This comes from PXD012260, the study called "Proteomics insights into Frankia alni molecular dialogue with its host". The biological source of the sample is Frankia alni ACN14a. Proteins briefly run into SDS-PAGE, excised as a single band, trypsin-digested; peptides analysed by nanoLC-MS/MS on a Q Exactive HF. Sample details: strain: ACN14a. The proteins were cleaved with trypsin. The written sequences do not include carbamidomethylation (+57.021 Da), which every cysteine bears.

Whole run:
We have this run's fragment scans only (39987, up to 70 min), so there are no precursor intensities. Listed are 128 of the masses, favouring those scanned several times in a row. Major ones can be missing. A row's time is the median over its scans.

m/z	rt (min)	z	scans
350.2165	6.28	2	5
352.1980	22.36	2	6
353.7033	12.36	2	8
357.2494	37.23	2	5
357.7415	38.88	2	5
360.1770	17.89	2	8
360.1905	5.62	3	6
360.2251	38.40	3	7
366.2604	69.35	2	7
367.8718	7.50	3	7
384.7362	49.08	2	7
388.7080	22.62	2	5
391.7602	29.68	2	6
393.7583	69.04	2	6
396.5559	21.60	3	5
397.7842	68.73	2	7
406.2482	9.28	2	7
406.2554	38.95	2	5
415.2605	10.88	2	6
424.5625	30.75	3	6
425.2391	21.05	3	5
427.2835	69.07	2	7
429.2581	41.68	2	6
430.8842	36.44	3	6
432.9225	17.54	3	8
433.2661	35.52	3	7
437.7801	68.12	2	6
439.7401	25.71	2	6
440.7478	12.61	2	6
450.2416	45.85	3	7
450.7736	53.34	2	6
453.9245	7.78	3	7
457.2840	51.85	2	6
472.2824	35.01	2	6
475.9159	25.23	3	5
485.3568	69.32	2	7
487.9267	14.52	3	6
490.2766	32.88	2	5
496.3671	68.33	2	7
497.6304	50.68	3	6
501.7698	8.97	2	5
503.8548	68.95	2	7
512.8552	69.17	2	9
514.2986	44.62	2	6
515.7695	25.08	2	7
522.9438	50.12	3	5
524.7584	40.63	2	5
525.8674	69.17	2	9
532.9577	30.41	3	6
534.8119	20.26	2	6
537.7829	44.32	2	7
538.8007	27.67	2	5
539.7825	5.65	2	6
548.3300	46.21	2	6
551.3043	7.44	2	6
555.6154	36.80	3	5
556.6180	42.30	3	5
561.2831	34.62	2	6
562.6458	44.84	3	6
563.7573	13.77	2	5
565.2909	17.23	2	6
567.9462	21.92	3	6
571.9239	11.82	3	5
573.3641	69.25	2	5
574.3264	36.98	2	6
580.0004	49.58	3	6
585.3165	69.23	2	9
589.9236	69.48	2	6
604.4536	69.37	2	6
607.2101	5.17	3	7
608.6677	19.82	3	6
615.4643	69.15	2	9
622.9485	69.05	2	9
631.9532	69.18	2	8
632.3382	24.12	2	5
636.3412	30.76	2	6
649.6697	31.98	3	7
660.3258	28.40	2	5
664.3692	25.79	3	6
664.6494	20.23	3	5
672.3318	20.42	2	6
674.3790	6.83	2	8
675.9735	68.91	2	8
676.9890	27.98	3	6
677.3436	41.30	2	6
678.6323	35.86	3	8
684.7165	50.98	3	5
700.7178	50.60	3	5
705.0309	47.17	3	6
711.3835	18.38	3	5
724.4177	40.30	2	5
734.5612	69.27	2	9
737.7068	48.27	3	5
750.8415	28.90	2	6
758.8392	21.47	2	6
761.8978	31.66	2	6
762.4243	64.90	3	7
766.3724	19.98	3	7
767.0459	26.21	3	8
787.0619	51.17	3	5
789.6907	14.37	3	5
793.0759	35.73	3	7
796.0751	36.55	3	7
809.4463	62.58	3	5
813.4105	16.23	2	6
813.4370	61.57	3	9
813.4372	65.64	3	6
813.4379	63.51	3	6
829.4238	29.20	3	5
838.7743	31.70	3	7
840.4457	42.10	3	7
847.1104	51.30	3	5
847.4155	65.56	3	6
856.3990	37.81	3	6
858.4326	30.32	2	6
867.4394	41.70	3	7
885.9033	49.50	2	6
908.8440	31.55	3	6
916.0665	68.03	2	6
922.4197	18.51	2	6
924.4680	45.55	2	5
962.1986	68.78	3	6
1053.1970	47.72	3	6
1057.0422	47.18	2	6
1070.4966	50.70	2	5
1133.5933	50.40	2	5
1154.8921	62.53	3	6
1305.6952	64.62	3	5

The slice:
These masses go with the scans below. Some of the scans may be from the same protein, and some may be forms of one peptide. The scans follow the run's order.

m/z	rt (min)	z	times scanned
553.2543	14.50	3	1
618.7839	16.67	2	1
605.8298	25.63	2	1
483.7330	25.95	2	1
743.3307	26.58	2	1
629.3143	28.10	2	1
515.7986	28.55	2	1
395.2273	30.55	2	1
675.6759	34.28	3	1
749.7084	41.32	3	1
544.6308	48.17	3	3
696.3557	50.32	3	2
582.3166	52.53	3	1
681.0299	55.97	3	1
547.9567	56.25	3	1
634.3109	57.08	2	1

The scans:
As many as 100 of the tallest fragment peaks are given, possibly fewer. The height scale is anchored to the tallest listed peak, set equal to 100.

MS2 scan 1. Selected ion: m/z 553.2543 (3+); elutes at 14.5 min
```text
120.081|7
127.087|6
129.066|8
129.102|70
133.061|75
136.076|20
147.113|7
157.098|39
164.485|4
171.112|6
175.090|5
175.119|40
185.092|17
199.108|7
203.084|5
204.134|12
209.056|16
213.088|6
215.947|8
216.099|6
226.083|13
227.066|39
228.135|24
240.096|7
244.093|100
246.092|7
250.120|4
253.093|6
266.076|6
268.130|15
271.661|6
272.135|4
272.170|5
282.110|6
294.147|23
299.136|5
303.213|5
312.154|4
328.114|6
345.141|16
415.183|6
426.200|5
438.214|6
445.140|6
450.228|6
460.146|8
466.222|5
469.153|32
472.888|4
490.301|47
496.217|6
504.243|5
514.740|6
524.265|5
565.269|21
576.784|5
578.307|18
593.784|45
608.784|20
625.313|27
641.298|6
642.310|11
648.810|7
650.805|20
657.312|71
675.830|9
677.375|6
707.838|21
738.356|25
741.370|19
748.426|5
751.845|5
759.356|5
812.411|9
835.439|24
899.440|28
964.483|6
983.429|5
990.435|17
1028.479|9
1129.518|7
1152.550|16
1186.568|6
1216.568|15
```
Potential peptides:
  DQTPSTESAYQM(ox)KR	0.99
From: Magnesium transport protein CorA (corA, Q0RSY6)
Peak assignments:
* 244.09 = b2
* 657.31 = y11++
* 175.12 = y1
* 227.07 = b2-NH3
* 899.44 = y7
* 625.31 = y11-CH4SO++
* 835.44 = y7-CH4SO
* 707.84 = y12++
* 565.27 = y9++
* 136.08 = Y immonium
* 608.78 = y10++
* 741.37 = y5
* 578.31 = y4
* 345.14 = b3
* 1216.57 = y10
* 226.08 = b2-H2O
* 1028.48 = y8
* 812.41 = y6
* 1129.52 = y9
* 450.23 = y7++
* 328.11 = b3-NH3
* 964.48 = y8-CH4SO
* 514.74 = y8++
* 415.18 = int. PSTE
* 677.38 = y5-CH4SO
* 216.10 = a2
* 303.21 = y2
* 576.78 = y10-CH4SO++
Probable co-eluting peptide: GVAMNPVDHPHGGGEGK (3+), giving y1 147.11, b2 157.10, y2 204.13, b3 228.14, y6 504.24, y7 641.30, y8 738.36, y10 990.44

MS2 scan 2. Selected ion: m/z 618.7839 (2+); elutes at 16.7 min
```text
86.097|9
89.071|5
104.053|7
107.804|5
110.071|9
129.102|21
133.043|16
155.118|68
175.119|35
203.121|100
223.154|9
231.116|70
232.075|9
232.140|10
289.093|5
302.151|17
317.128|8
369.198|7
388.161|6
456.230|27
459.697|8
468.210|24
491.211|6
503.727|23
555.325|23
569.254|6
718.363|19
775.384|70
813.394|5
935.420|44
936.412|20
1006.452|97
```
Potential peptides:
  VMACGVYSHGR	0.99
From: Magnesium transport protein CorA (corA, Q0RSY6)
Peak assignments:
* 203.12 = a2
* 1006.45 = y9
* 231.12 = b2
* 775.38 = y7
* 935.42 = y8
* 175.12 = y1
* 456.23 = y4
* 468.21 = y8++
* 503.73 = y9++
* 718.36 = y6
* 302.15 = b3
* 133.04 = C(cam) immonium
* 232.14 = y2
* 110.07 = H immonium
* 232.08 = int. AC
* 317.13 = int. CGV
* 459.70 = y8-NH3++
* 104.05 = M immonium
* 369.20 = y3
* 388.16 = int. YSH
* 569.25 = y10++

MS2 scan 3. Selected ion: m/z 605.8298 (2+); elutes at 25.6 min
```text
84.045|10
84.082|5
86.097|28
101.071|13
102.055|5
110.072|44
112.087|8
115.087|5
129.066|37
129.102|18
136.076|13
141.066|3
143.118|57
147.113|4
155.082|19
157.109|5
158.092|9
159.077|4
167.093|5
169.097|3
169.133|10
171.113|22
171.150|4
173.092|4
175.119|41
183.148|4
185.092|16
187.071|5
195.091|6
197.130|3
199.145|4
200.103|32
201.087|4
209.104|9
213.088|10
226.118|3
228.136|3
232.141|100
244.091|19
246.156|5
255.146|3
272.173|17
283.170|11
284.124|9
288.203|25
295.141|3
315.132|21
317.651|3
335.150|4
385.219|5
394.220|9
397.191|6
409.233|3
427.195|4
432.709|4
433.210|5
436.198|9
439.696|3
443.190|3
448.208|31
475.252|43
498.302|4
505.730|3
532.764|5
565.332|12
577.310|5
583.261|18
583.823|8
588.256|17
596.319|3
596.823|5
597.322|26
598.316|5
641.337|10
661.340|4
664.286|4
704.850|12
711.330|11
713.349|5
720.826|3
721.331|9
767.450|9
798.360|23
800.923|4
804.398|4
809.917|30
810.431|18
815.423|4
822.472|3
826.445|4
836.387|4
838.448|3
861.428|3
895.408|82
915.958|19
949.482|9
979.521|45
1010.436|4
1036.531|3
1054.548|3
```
Potential peptides:
  RVELPATPDGR	0.99
From: Magnesium transport protein CorA (corA, Q0RSY6)
Peak assignments:
* 232.14 = y2
* 979.52 = b9
* 175.12 = y1
* 86.10 = L/I immonium
* 597.32 = parent-NH3++
* 84.05 = E-H2O immonium
* 158.09 = y1-NH3
* 767.45 = b7
* 112.09 = R-NH3 immonium
* 102.06 = E immonium
* 713.35 = y7
* 596.82 = parent-H2O++
* 157.11 = y1-H2O
* 385.22 = b3
* 427.20 = y4-NH3
* 826.45 = y8
* 498.30 = b4
* 1054.55 = y10
* 1036.53 = b10

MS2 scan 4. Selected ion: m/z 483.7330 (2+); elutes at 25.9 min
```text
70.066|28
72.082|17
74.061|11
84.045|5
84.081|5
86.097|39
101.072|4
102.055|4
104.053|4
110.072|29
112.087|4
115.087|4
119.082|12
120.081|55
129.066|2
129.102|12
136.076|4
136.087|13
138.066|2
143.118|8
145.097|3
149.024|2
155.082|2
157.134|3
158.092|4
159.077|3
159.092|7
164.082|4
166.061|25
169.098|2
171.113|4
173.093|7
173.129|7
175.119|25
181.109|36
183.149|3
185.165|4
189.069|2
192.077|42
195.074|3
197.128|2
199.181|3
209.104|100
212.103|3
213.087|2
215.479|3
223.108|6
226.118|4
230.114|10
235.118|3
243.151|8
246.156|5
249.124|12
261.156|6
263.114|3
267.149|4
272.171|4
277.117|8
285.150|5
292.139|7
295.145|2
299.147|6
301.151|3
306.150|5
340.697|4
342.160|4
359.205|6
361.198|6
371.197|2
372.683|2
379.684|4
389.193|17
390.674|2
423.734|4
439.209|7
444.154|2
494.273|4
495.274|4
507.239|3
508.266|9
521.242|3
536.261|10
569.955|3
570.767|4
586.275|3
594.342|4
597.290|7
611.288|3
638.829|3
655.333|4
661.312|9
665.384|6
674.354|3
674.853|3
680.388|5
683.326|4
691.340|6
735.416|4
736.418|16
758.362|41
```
Potential peptides:
  AHPPGHFFG	0.95
From: Trehalase (FRAAL4527, Q0RH64)
Peak assignments:
* 209.10 = b2
* 120.08 = F immonium
* 758.36 = y7
* 181.11 = a2
* 110.07 = H immonium
* 70.07 = P immonium
* 389.19 = int. HPPG
* 536.26 = int. PPGHF
* 661.31 = y6
* 597.29 = b6
* 439.21 = int. PGHF
* 292.14 = int. PGH
* 223.11 = y2
* 299.15 = b6++
* 683.33 = int. PPGHFF
* 379.68 = y7++
* 507.24 = y4
* 586.28 = int. PGHFF
* 372.68 = b7++

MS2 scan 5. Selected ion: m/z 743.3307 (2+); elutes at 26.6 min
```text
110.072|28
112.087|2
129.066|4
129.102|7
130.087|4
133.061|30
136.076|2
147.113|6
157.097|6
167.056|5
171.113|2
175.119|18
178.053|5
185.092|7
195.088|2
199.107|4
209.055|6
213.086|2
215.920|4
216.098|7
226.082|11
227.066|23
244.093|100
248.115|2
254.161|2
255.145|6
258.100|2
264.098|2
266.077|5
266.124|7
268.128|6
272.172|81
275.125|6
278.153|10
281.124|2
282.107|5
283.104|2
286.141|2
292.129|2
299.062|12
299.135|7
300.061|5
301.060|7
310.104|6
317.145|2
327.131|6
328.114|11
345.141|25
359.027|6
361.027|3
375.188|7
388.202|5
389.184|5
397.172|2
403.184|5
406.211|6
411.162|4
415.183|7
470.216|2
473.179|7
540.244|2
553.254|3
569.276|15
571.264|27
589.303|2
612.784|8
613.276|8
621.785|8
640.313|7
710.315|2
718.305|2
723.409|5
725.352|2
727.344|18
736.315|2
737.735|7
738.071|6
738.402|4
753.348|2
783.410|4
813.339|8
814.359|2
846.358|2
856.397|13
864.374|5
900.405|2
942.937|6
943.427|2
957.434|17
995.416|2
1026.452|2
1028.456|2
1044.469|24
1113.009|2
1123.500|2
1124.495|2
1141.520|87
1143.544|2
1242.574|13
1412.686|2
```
Compared with scan 1, the neutral mass is about 172.09 Da lighter. Recurring here: scan 1's b2 and b3. Moved by the same mass: that scan's y4 to 406.21 (y3 here), y5 to 569.28 (y4 here), y6 to 640.31 (y5 here), y7 to 727.34 (y6 here), y8 to 856.40 (y7 here).
Potential peptides:
  DQTPSTESAYQMK	0.99
From: Magnesium transport protein CorA (corA, Q0RSY6)
Peak assignments:
* 244.09 = b2
* 1141.52 = y10
* 571.26 = y10++
* 345.14 = b3
* 1044.47 = y9
* 227.07 = b2-NH3
* 727.34 = y6
* 957.43 = y8
* 569.28 = y4
* 856.40 = y7
* 1242.57 = y11
* 328.11 = b3-NH3
* 226.08 = b2-H2O
* 278.15 = y2
* 621.79 = y11++
* 613.28 = y11-NH3++
* 612.78 = y11-H2O++
* 216.10 = a2
* 640.31 = y5
* 415.18 = int. PSTE
* 129.10 = y1-H2O
* 185.09 = int. PS
* 147.11 = y1
* 268.13 = int. TPS-H2O
* 406.21 = y3
* 327.13 = b3-H2O
* 157.10 = int. PS-CO
* 388.20 = y3-H2O
* 389.18 = y3-NH3
* 199.11 = int. TP
* 130.09 = y1-NH3
* 1124.50 = y10-NH3
* 136.08 = Y immonium
* 292.13 = int. YQ
* 470.22 = y8-H2O++
* 1123.50 = y10-H2O
* 317.15 = a3
* 286.14 = int. TPS
* 171.11 = int. TP-CO
* 710.32 = y6-NH3
* 1026.45 = y9-H2O

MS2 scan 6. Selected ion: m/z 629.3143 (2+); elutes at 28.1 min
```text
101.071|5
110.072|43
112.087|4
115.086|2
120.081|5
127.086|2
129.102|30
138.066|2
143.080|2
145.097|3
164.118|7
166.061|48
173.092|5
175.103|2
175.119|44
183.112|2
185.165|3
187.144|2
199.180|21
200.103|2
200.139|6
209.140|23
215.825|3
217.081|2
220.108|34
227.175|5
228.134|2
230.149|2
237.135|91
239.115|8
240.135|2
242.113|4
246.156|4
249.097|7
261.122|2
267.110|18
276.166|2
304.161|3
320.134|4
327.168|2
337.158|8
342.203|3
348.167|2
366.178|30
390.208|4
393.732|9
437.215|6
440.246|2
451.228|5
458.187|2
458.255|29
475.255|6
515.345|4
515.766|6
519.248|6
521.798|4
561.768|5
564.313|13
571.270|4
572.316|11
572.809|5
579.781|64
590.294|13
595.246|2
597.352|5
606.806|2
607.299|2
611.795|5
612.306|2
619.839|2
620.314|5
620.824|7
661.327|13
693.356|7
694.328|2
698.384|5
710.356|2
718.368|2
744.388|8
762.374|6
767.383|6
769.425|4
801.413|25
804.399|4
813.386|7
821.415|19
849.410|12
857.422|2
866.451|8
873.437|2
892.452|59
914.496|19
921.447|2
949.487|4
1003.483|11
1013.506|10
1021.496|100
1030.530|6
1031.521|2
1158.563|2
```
Potential peptides:
  VHEAQELFER	0.99
From: Trehalase (FRAAL4527, Q0RH64)
Peak assignments:
* 1021.50 = y8
* 237.14 = b2
* 579.78 = y9++
* 892.45 = y7
* 175.12 = y1
* 110.07 = H immonium
* 366.18 = b3
* 209.14 = a2
* 821.42 = y6
* 267.11 = int. HE
* 564.31 = y4
* 1003.48 = y8-H2O
* 239.12 = int. HE-CO
* 693.36 = y5
* 249.10 = int. HE-H2O
* 519.25 = int. ELFE
* 437.22 = b4
* 620.31 = parent-H2O++
* 101.07 = Q immonium
* 451.23 = y3
* 120.08 = F immonium
* 571.27 = y9-NH3++
* 112.09 = R-NH3 immonium
* 304.16 = y2
* 348.17 = b3-H2O
* 458.19 = int. EAQE
* 1158.56 = y9
Probable co-eluting peptide: AQHPYLGVTASTAAENTR (3+), giving b2 200.10, y2 276.17, y3 390.21, y6 661.33, y7 762.37, b7 767.38, y8 849.41, b8 866.45

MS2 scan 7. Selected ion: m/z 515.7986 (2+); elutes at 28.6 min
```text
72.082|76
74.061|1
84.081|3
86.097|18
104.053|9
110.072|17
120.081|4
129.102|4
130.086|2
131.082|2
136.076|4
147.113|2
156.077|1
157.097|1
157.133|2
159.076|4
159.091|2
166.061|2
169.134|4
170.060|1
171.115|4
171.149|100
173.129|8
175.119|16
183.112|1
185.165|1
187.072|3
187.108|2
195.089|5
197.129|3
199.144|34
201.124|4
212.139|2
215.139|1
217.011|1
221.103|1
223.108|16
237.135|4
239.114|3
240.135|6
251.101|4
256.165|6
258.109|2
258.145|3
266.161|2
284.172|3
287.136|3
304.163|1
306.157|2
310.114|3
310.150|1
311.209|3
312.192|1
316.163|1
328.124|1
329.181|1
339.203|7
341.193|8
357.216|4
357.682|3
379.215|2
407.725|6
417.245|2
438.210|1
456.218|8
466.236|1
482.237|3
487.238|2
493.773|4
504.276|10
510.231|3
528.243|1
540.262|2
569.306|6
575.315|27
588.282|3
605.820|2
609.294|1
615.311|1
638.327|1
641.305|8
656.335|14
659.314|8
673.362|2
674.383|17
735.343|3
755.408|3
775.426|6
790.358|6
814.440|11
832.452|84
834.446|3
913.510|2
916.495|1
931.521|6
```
Potential peptides:
  VVGTVASIER	0.99
From: Trehalase (FRAAL4527, Q0RH64)
Peak assignments:
* 171.15 = a2
* 832.45 = y8
* 72.08 = V immonium
* 199.14 = b2
* 575.32 = y5
* 86.10 = L/I immonium
* 674.38 = y6
* 175.12 = y1
* 814.44 = y8-H2O
* 504.28 = y4
* 173.13 = int. TV-CO
* 339.20 = b4-H2O
* 407.73 = y8-H2O++
* 931.52 = y9
* 240.14 = int. VGT-H2O
* 775.43 = y7
* 256.17 = b3
* 159.08 = int. GT
* 171.12 = int. VA
* 129.10 = int. VG-CO
* 201.12 = int. TV
* 357.22 = b4
* 258.15 = int. VGT
* 287.14 = y2-NH3
* 131.08 = int. GT-CO
* 379.22 = y7-H2O++
* 417.25 = y3
* 913.51 = y9-H2O
* 74.06 = T immonium
* 329.18 = y6-NH3++
* 183.11 = int. TV-H2O
* 304.16 = y2
* 157.10 = int. VG
Probable co-eluting peptide: SYVHTAMVSLDGHK (3+), giving y1 147.11, b2 251.10, y2 284.17, y3 341.19, y4 456.22, y5 569.31, b5 588.28, y6 656.34, b6 659.31, y7 755.41, b7 790.36

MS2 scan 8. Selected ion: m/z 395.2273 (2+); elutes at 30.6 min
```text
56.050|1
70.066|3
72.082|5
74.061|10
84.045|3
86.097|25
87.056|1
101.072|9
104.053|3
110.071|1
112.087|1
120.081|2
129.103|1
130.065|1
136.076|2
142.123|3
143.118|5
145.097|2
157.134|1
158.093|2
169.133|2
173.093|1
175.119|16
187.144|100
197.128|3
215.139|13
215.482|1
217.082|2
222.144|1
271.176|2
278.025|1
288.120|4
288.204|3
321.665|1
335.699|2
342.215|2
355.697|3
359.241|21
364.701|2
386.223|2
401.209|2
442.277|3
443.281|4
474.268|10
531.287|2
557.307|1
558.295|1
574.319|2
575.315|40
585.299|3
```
Potential peptides:
  TLTDALR	0.99
From: Trehalase (FRAAL4527, Q0RH64)
Peak assignments:
* 187.14 = a2
* 575.32 = y5
* 86.10 = L/I immonium
* 359.24 = y3
* 175.12 = y1
* 215.14 = b2
* 74.06 = a1
* 474.27 = y4
* 288.12 = int. TDA
* 288.20 = y2
* 197.13 = b2-H2O
* 386.22 = parent-H2O++
* 335.70 = y6-H2O++
* 158.09 = y1-NH3
* 271.18 = y2-NH3
* 342.22 = y3-NH3
* 217.08 = int. TD
* 112.09 = R-NH3 immonium
* 557.31 = y5-H2O
* 558.30 = y5-NH3

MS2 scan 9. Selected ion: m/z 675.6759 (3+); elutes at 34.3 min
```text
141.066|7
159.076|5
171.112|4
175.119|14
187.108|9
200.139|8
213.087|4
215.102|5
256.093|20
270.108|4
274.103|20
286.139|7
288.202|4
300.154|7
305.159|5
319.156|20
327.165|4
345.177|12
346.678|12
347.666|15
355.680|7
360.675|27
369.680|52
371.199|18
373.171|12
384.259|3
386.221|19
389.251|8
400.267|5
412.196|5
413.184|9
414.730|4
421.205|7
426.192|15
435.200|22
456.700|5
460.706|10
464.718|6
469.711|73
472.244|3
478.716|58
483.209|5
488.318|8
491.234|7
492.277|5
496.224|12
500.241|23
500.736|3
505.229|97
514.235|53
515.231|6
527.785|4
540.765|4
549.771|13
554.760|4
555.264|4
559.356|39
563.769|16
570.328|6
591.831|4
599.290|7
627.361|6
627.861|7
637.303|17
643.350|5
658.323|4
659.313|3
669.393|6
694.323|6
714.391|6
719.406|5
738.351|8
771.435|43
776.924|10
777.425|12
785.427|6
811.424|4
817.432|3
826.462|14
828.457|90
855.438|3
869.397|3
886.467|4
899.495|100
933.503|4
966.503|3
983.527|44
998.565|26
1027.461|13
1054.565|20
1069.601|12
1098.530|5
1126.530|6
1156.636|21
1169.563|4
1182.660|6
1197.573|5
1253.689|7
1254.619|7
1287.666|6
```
Potential peptides:
  RVDEHTMSAVAGPDAVTLR	0.99
From: Trehalase (FRAAL4527, Q0RH64)
Peak assignments:
* 899.50 = y9
* 505.23 = b9-H2O++
* 828.46 = y8
* 469.71 = b8-H2O++
* 478.72 = b8++
* 514.24 = b9++
* 369.68 = b6++
* 771.44 = y7
* 559.36 = y5
* 360.68 = b6-H2O++
* 998.57 = y10
* 500.24 = b4
* 435.20 = b7++
* 1156.64 = y12
* 319.16 = b5++
* 386.22 = y7++
* 637.30 = b5
* 563.77 = b10++
* 426.19 = b7-H2O++
* 175.12 = y1
* 1027.46 = b9
* 1069.60 = y11
* 187.11 = int. VD-CO
* 488.32 = y4
* 738.35 = b6
* 389.25 = y3
* 286.14 = int. DAV
* 599.29 = b11++
* 1287.67 = y13
* 1126.53 = b10
* 1098.53 = a10
* 215.10 = int. VD
* 1197.57 = b11
* 288.20 = y2
* 811.42 = y8-NH3
* 213.09 = int. PD
* 414.73 = y8++
* 171.11 = int. AV
* 270.11 = int. GPD
* 555.26 = b10-H2O++ isotope
* 554.76 = b10-H2O++
* 869.40 = b7
Probable co-eluting peptide: GTDVVDAIAKAPTAAQDRPK (3+), giving b2 159.08, b3 274.10, b4 373.17, y3 400.27, y5 643.35, y6 714.39, y7 785.43, y9 983.53, y10 1054.57, y11 1182.66, y12 1253.69

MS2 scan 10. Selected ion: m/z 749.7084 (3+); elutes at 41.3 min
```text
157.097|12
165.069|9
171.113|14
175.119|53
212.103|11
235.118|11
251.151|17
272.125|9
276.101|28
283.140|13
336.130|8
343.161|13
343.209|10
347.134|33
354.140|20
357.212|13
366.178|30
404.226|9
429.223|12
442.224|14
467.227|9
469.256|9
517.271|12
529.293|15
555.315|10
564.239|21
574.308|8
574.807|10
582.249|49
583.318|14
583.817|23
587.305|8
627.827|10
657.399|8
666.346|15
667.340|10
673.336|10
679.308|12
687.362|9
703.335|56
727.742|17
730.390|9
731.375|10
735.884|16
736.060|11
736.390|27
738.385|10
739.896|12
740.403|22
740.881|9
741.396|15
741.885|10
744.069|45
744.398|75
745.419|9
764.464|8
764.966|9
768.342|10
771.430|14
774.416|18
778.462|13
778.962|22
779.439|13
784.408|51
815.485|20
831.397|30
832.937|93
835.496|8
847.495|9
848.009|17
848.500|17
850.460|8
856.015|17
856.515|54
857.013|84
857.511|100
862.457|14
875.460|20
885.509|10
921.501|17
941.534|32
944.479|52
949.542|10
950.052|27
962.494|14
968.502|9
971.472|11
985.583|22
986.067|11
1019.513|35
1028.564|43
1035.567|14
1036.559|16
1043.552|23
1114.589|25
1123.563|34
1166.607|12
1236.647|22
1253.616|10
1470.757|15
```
Potential peptides: unidentified
Part of the spectrum fits: MDSFGSTGSLAVGDR (2+), giving y1 175.12, y5 517.27, y8 774.42, y9 875.46, y10 962.49, y11 1019.51, y13 1253.62

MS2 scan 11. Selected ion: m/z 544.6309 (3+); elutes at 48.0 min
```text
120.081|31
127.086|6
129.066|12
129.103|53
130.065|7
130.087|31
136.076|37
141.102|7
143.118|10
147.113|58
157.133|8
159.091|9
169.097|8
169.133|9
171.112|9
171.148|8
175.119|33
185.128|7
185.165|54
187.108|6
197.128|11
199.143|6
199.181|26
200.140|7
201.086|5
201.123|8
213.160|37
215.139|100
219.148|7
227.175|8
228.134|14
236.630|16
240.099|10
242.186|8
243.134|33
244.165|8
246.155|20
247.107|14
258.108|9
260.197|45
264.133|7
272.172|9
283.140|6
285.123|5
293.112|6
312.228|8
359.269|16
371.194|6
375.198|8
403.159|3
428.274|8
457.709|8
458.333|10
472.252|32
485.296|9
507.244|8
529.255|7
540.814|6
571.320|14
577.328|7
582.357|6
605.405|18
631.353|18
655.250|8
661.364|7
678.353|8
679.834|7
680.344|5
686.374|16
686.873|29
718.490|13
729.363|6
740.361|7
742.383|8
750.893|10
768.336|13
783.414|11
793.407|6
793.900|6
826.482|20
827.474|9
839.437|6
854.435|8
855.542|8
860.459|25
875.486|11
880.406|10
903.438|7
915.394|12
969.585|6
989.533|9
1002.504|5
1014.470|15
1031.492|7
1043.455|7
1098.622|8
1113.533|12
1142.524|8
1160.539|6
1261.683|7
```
Potential peptides:
  LEQYENHLFVVLK	0.99
From: Magnesium transport protein CorA (corA, Q0RSY6)
Peak assignments:
* 215.14 = a2
* 147.11 = y1
* 129.10 = y1-H2O
* 260.20 = y2
* 136.08 = Y immonium
* 243.13 = b2
* 120.08 = F immonium
* 130.09 = y1-NH3
* 686.87 = y11-NH3++
* 631.35 = y10++
* 605.41 = y5
* 686.37 = y11-H2O++
* 359.27 = y3
* 718.49 = y6
* 750.89 = y12-H2O++
* 458.33 = y4
* 485.30 = y8++
* 457.71 = b7++
* 242.19 = y2-H2O
* 428.27 = y7++
* 1098.62 = y9
* 855.54 = y7
* 312.23 = int. VVL
* 1261.68 = y10
* 371.19 = b3
* 969.59 = y8
* 540.81 = y9-H2O++

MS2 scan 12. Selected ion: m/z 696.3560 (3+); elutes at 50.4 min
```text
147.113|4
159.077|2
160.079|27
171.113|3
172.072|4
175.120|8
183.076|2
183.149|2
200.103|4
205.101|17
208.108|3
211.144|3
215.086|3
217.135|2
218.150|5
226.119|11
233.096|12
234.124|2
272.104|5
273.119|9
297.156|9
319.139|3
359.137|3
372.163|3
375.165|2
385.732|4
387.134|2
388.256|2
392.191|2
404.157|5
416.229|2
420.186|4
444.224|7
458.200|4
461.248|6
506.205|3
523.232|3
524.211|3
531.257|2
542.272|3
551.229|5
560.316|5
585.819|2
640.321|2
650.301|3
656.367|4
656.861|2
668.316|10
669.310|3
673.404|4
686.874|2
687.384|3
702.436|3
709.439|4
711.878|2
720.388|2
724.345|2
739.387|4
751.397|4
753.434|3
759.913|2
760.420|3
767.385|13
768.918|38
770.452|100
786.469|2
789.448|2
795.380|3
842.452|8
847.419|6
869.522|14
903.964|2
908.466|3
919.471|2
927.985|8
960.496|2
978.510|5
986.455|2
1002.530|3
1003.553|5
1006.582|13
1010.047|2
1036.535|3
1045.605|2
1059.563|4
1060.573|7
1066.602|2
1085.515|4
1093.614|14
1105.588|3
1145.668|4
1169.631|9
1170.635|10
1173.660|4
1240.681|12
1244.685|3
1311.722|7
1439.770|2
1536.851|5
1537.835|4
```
Potential peptides:
  MTGNFPQAFSHVPLVNTAR	0.99
From: Trehalase (FRAAL4527, Q0RH64)
Peak assignments:
* 770.45 = y7
* 768.92 = y14++
* 205.10 = a2
* 1093.61 = y10
* 869.52 = y8
* 1006.58 = y9
* 233.10 = b2
* 1240.68 = y11
* 226.12 = int. PQ
* 668.32 = int. PQAFSH
* 297.16 = int. PQA
* 273.12 = int. TGN
* 842.45 = y15++
* 175.12 = y1
* 927.99 = y17++
* 1311.72 = y12
* 444.22 = y4-NH3
* 461.25 = y4
* 560.32 = y5
* 551.23 = b5
* 978.51 = y18++
* 272.10 = b3-H2O
* 404.16 = b4
* 656.37 = y12++
* 385.73 = y7++
* 172.07 = int. GN
* 200.10 = int. QA
* 673.40 = y6
* 420.19 = int. TGNF
* 523.23 = a5
* 650.30 = b12-H2O++
* 753.43 = y7-NH3
* 215.09 = b2-H2O
* 760.42 = y14-H2O++ isotope
* 211.14 = int. PL
* 319.14 = int. GNF
* 919.47 = y17-NH3++
* 531.26 = int. PQAFS
* 183.15 = int. PL-CO
* 720.39 = y13++
* 387.13 = b4-NH3
* 711.88 = y13-NH3++
* 159.08 = int. TG
* 1439.77 = y13
* 759.91 = y14-H2O++

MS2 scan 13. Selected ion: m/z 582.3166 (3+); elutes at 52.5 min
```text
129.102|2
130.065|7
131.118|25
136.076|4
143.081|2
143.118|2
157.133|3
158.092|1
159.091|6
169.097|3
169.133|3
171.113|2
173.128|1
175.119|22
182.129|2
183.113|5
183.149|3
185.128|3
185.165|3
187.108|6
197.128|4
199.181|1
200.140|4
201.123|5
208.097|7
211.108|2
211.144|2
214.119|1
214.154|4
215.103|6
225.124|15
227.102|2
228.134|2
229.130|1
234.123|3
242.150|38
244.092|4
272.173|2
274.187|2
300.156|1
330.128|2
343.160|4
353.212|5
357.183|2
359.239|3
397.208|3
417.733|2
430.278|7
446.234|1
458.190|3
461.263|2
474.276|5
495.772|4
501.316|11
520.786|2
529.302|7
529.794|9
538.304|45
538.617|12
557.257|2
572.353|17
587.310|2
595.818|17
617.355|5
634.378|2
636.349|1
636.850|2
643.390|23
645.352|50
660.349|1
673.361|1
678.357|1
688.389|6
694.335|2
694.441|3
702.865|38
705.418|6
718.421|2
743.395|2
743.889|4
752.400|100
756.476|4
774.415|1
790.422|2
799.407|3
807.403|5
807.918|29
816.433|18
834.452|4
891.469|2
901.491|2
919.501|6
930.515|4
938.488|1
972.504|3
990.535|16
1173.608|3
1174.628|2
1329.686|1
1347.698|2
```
Potential peptides:
  IQVDVDQIEAGVFRR	0.99
From: Magnesium transport protein CorA (corA, Q0RSY6)
Peak assignments:
* 752.40 = y13++
* 645.35 = y11++
* 538.30 = y9++
* 702.87 = y12++
* 242.15 = b2
* 807.92 = y14-NH3++
* 175.12 = y1
* 816.43 = y14++
* 595.82 = y10++
* 225.12 = b2-NH3
* 529.79 = y9-NH3++
* 529.30 = y9-H2O++
* 215.10 = int. VD
* 705.42 = y6
* 688.39 = y6-NH3
* 187.11 = int. VD-CO
* 353.21 = y6++
* 617.36 = y5-NH3
* 474.28 = y8++
* 743.89 = y13-NH3++
* 214.15 = a2
* 930.52 = y8-NH3
* 343.16 = int. QVD
* 200.14 = int. QV-CO
* 244.09 = int. DQ
* 834.45 = y7
* 458.19 = int. DVDQ
* 1173.61 = y10-NH3
* 461.26 = y3-NH3
* 587.31 = y10-NH3++
* 634.38 = y5
* 417.73 = y7++
* 743.40 = y13-H2O++
* 330.13 = int. DVD
* 228.13 = int. QV
* 158.09 = y1-NH3
* 636.35 = y11-H2O++
Probable co-eluting peptide: VTGPHLISNALAAAALAR (3+), giving b2 201.12, y3 359.24, y4 430.28, y5 501.32, y6 572.35, y7 643.39, b7 718.42, y8 756.48, b9 919.50, b10 990.54

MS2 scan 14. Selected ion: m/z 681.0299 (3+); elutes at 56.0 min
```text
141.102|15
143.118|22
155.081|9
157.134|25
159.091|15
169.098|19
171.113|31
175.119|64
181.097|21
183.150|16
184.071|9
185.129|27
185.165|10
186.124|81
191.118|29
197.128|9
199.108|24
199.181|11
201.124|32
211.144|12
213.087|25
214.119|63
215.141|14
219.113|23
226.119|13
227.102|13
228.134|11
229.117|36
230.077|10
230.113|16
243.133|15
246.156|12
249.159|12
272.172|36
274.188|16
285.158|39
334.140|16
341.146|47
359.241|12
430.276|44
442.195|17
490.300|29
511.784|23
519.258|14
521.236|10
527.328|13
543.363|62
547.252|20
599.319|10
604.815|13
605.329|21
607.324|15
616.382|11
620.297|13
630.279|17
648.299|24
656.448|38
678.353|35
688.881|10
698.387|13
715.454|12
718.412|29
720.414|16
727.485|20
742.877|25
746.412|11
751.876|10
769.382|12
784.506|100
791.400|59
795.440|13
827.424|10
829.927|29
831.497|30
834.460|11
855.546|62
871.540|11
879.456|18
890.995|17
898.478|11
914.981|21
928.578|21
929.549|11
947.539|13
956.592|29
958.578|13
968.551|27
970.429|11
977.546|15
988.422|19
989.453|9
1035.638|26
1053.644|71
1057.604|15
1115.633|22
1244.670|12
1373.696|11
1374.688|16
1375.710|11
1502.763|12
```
Potential peptides:
  FADGGVTPDQPTAGAILALAR	0.99
From: Uncharacterized protein (FRAAL1816, Q0RPR3)
Peak assignments:
* 784.51 = y8
* 1053.64 = y11
* 175.12 = y1
* 214.12 = int. GGV
* 543.36 = y5
* 855.55 = y9
* 341.15 = int. PDQ
* 430.28 = y4
* 656.45 = y6
* 191.12 = a2
* 956.59 = y10
* 1035.64 = y11-H2O
* 648.30 = b7
* 219.11 = b2
* 547.25 = b6
* 727.49 = y7
* 442.20 = int. TPDQ
* 230.11 = int. TAG
* 334.14 = b3
* 519.26 = a6
* 527.33 = y11++
* 359.24 = y3
* 246.16 = y2
* 970.43 = b10-H2O
* 230.08 = int. DGG
* 688.88 = y14-NH3++

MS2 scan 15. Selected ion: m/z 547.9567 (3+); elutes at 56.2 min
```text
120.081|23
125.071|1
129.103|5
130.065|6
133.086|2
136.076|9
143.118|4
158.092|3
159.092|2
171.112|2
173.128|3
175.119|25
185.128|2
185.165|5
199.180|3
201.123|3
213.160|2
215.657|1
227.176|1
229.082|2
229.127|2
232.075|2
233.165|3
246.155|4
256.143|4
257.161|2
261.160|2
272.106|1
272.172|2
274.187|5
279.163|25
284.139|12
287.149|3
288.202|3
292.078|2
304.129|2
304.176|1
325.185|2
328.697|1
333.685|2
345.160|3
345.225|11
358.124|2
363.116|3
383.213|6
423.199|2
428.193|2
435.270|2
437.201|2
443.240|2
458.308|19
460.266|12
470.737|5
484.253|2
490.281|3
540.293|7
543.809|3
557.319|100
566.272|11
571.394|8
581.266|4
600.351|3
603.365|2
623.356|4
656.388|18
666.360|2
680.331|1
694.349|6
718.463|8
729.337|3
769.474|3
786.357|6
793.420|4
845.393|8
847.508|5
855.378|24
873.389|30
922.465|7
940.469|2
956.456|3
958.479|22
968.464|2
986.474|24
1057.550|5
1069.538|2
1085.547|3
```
Potential peptides:
  FRFDYGSIVPWVR	0.99
From: Trehalase (FRAAL4527, Q0RH64)
Peak assignments:
* 557.32 = y4
* 873.39 = b7
* 279.16 = y4++
* 175.12 = y1
* 855.38 = b7-H2O
* 986.47 = b8
* 120.08 = F immonium
* 958.48 = a8
* 656.39 = y5
* 284.14 = int. PW
* 460.27 = y3
* 566.27 = b4
* 136.08 = Y immonium
* 845.39 = a7
* 540.29 = y4-NH3
* 786.36 = b6
* 185.17 = int. IV-CO
* 274.19 = y2
* 1057.55 = a9
* 256.14 = int. PW-CO
* 769.47 = y6
* 1085.55 = b9
* 158.09 = y1-NH3
* 173.13 = int. SI-CO
* 287.15 = b2-NH3
* 201.12 = int. SI
* 729.34 = b5
* 968.46 = b8-H2O
* 437.20 = b7++
* 159.09 = W immonium
* 257.16 = y2-NH3
* 428.19 = b7-H2O++
* 443.24 = y3-NH3
* 213.16 = int. IV
* 304.18 = b2
* 328.70 = y5++

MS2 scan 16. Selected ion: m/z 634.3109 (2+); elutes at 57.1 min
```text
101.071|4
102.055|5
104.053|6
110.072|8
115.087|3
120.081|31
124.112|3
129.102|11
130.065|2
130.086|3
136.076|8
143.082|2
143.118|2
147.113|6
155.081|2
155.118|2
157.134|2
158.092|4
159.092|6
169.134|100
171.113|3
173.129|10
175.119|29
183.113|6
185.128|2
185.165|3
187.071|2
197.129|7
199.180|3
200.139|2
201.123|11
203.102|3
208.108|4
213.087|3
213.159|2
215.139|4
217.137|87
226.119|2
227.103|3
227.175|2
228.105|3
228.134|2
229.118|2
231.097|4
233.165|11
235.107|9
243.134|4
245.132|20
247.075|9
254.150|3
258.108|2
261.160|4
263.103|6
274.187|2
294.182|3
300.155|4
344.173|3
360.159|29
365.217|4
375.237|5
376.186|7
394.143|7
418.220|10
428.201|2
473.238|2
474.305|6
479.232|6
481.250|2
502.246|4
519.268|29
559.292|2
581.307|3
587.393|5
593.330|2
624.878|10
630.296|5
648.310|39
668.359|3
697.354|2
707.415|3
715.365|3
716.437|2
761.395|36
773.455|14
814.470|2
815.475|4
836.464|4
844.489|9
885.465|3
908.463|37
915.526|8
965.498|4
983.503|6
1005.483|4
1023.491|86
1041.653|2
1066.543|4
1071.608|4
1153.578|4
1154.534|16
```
Potential peptides:
  LMDFLETGWR	0.99
From: Trehalase (FRAAL4527, Q0RH64)
Peak assignments:
* 217.14 = a2
* 1023.49 = y8
* 648.31 = y5
* 908.46 = y7
* 761.40 = y6
* 120.08 = F immonium
* 360.16 = b3
* 519.27 = y4
* 175.12 = y1
* 245.13 = b2
* 1154.53 = y9
* 233.17 = int. FL-CO
* 418.22 = y3
* 235.11 = int. DF-CO
* 247.08 = int. MD
* 376.19 = int. DFL
* 394.14 = int. MDF
* 104.05 = M immonium
* 263.10 = int. DF
* 159.09 = W immonium
* 102.06 = E immonium
* 630.30 = y5-H2O
* 261.16 = int. FL
* 243.13 = int. LE
* 1005.48 = y8-H2O
* 158.09 = y1-NH3
* 215.14 = int. LE-CO
* 231.10 = int. ET
* 502.25 = y4-NH3
* 344.17 = y2-NH3
* 213.09 = int. ET-H2O
* 203.10 = int. ET-CO
Probable co-eluting peptide: LSAATAAEIGVAAGELVTVR (3+), giving b2 201.12, y2 274.19, y3 375.24, y4 474.31, b8 715.37, y7 773.46, y8 844.49, b10 885.47, y9 915.53

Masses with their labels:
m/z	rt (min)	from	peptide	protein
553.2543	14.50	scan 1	DQTPSTESAYQM(ox)KR	corA
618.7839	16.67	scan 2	VMACGVYSHGR	corA
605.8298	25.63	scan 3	RVELPATPDGR	corA
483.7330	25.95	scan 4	AHPPGHFFG	Trehalase (Q0RH64)
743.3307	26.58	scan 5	DQTPSTESAYQMK	corA
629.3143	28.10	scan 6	VHEAQELFER	Trehalase (Q0RH64)
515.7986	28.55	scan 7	VVGTVASIER	Trehalase (Q0RH64)
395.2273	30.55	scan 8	TLTDALR	Trehalase (Q0RH64)
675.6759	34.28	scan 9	RVDEHTMSAVAGPDAVTLR	Trehalase (Q0RH64)
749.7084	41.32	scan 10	unlabelled	-
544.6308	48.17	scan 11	LEQYENHLFVVLK	corA
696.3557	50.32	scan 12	MTGNFPQAFSHVPLVNTAR	Trehalase (Q0RH64)
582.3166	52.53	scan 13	IQVDVDQIEAGVFRR	corA
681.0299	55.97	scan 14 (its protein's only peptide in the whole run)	FADGGVTPDQPTAGAILALAR	Uncharacterized protein (Q0RPR3) (rests on one peptide)
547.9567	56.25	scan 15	FRFDYGSIVPWVR	Trehalase (Q0RH64)
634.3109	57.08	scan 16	LMDFLETGWR	Trehalase (Q0RH64)

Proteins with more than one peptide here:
- Scans 1, 2, 3, 5, 11 and 13: 6 peptides of Magnesium transport protein CorA (corA, Q0RSY6). These scans cover residues 51-72, 133-145 and 227-255 of its 390 residues.
- Scans 4, 6, 7, 8, 9, 12, 15 and 16: 8 peptides of Trehalase (FRAAL4527, Q0RH64). These scans cover residues 119-150, 392-401, 499-508, 554-563, 585-610 and 620-628 of its 628 residues.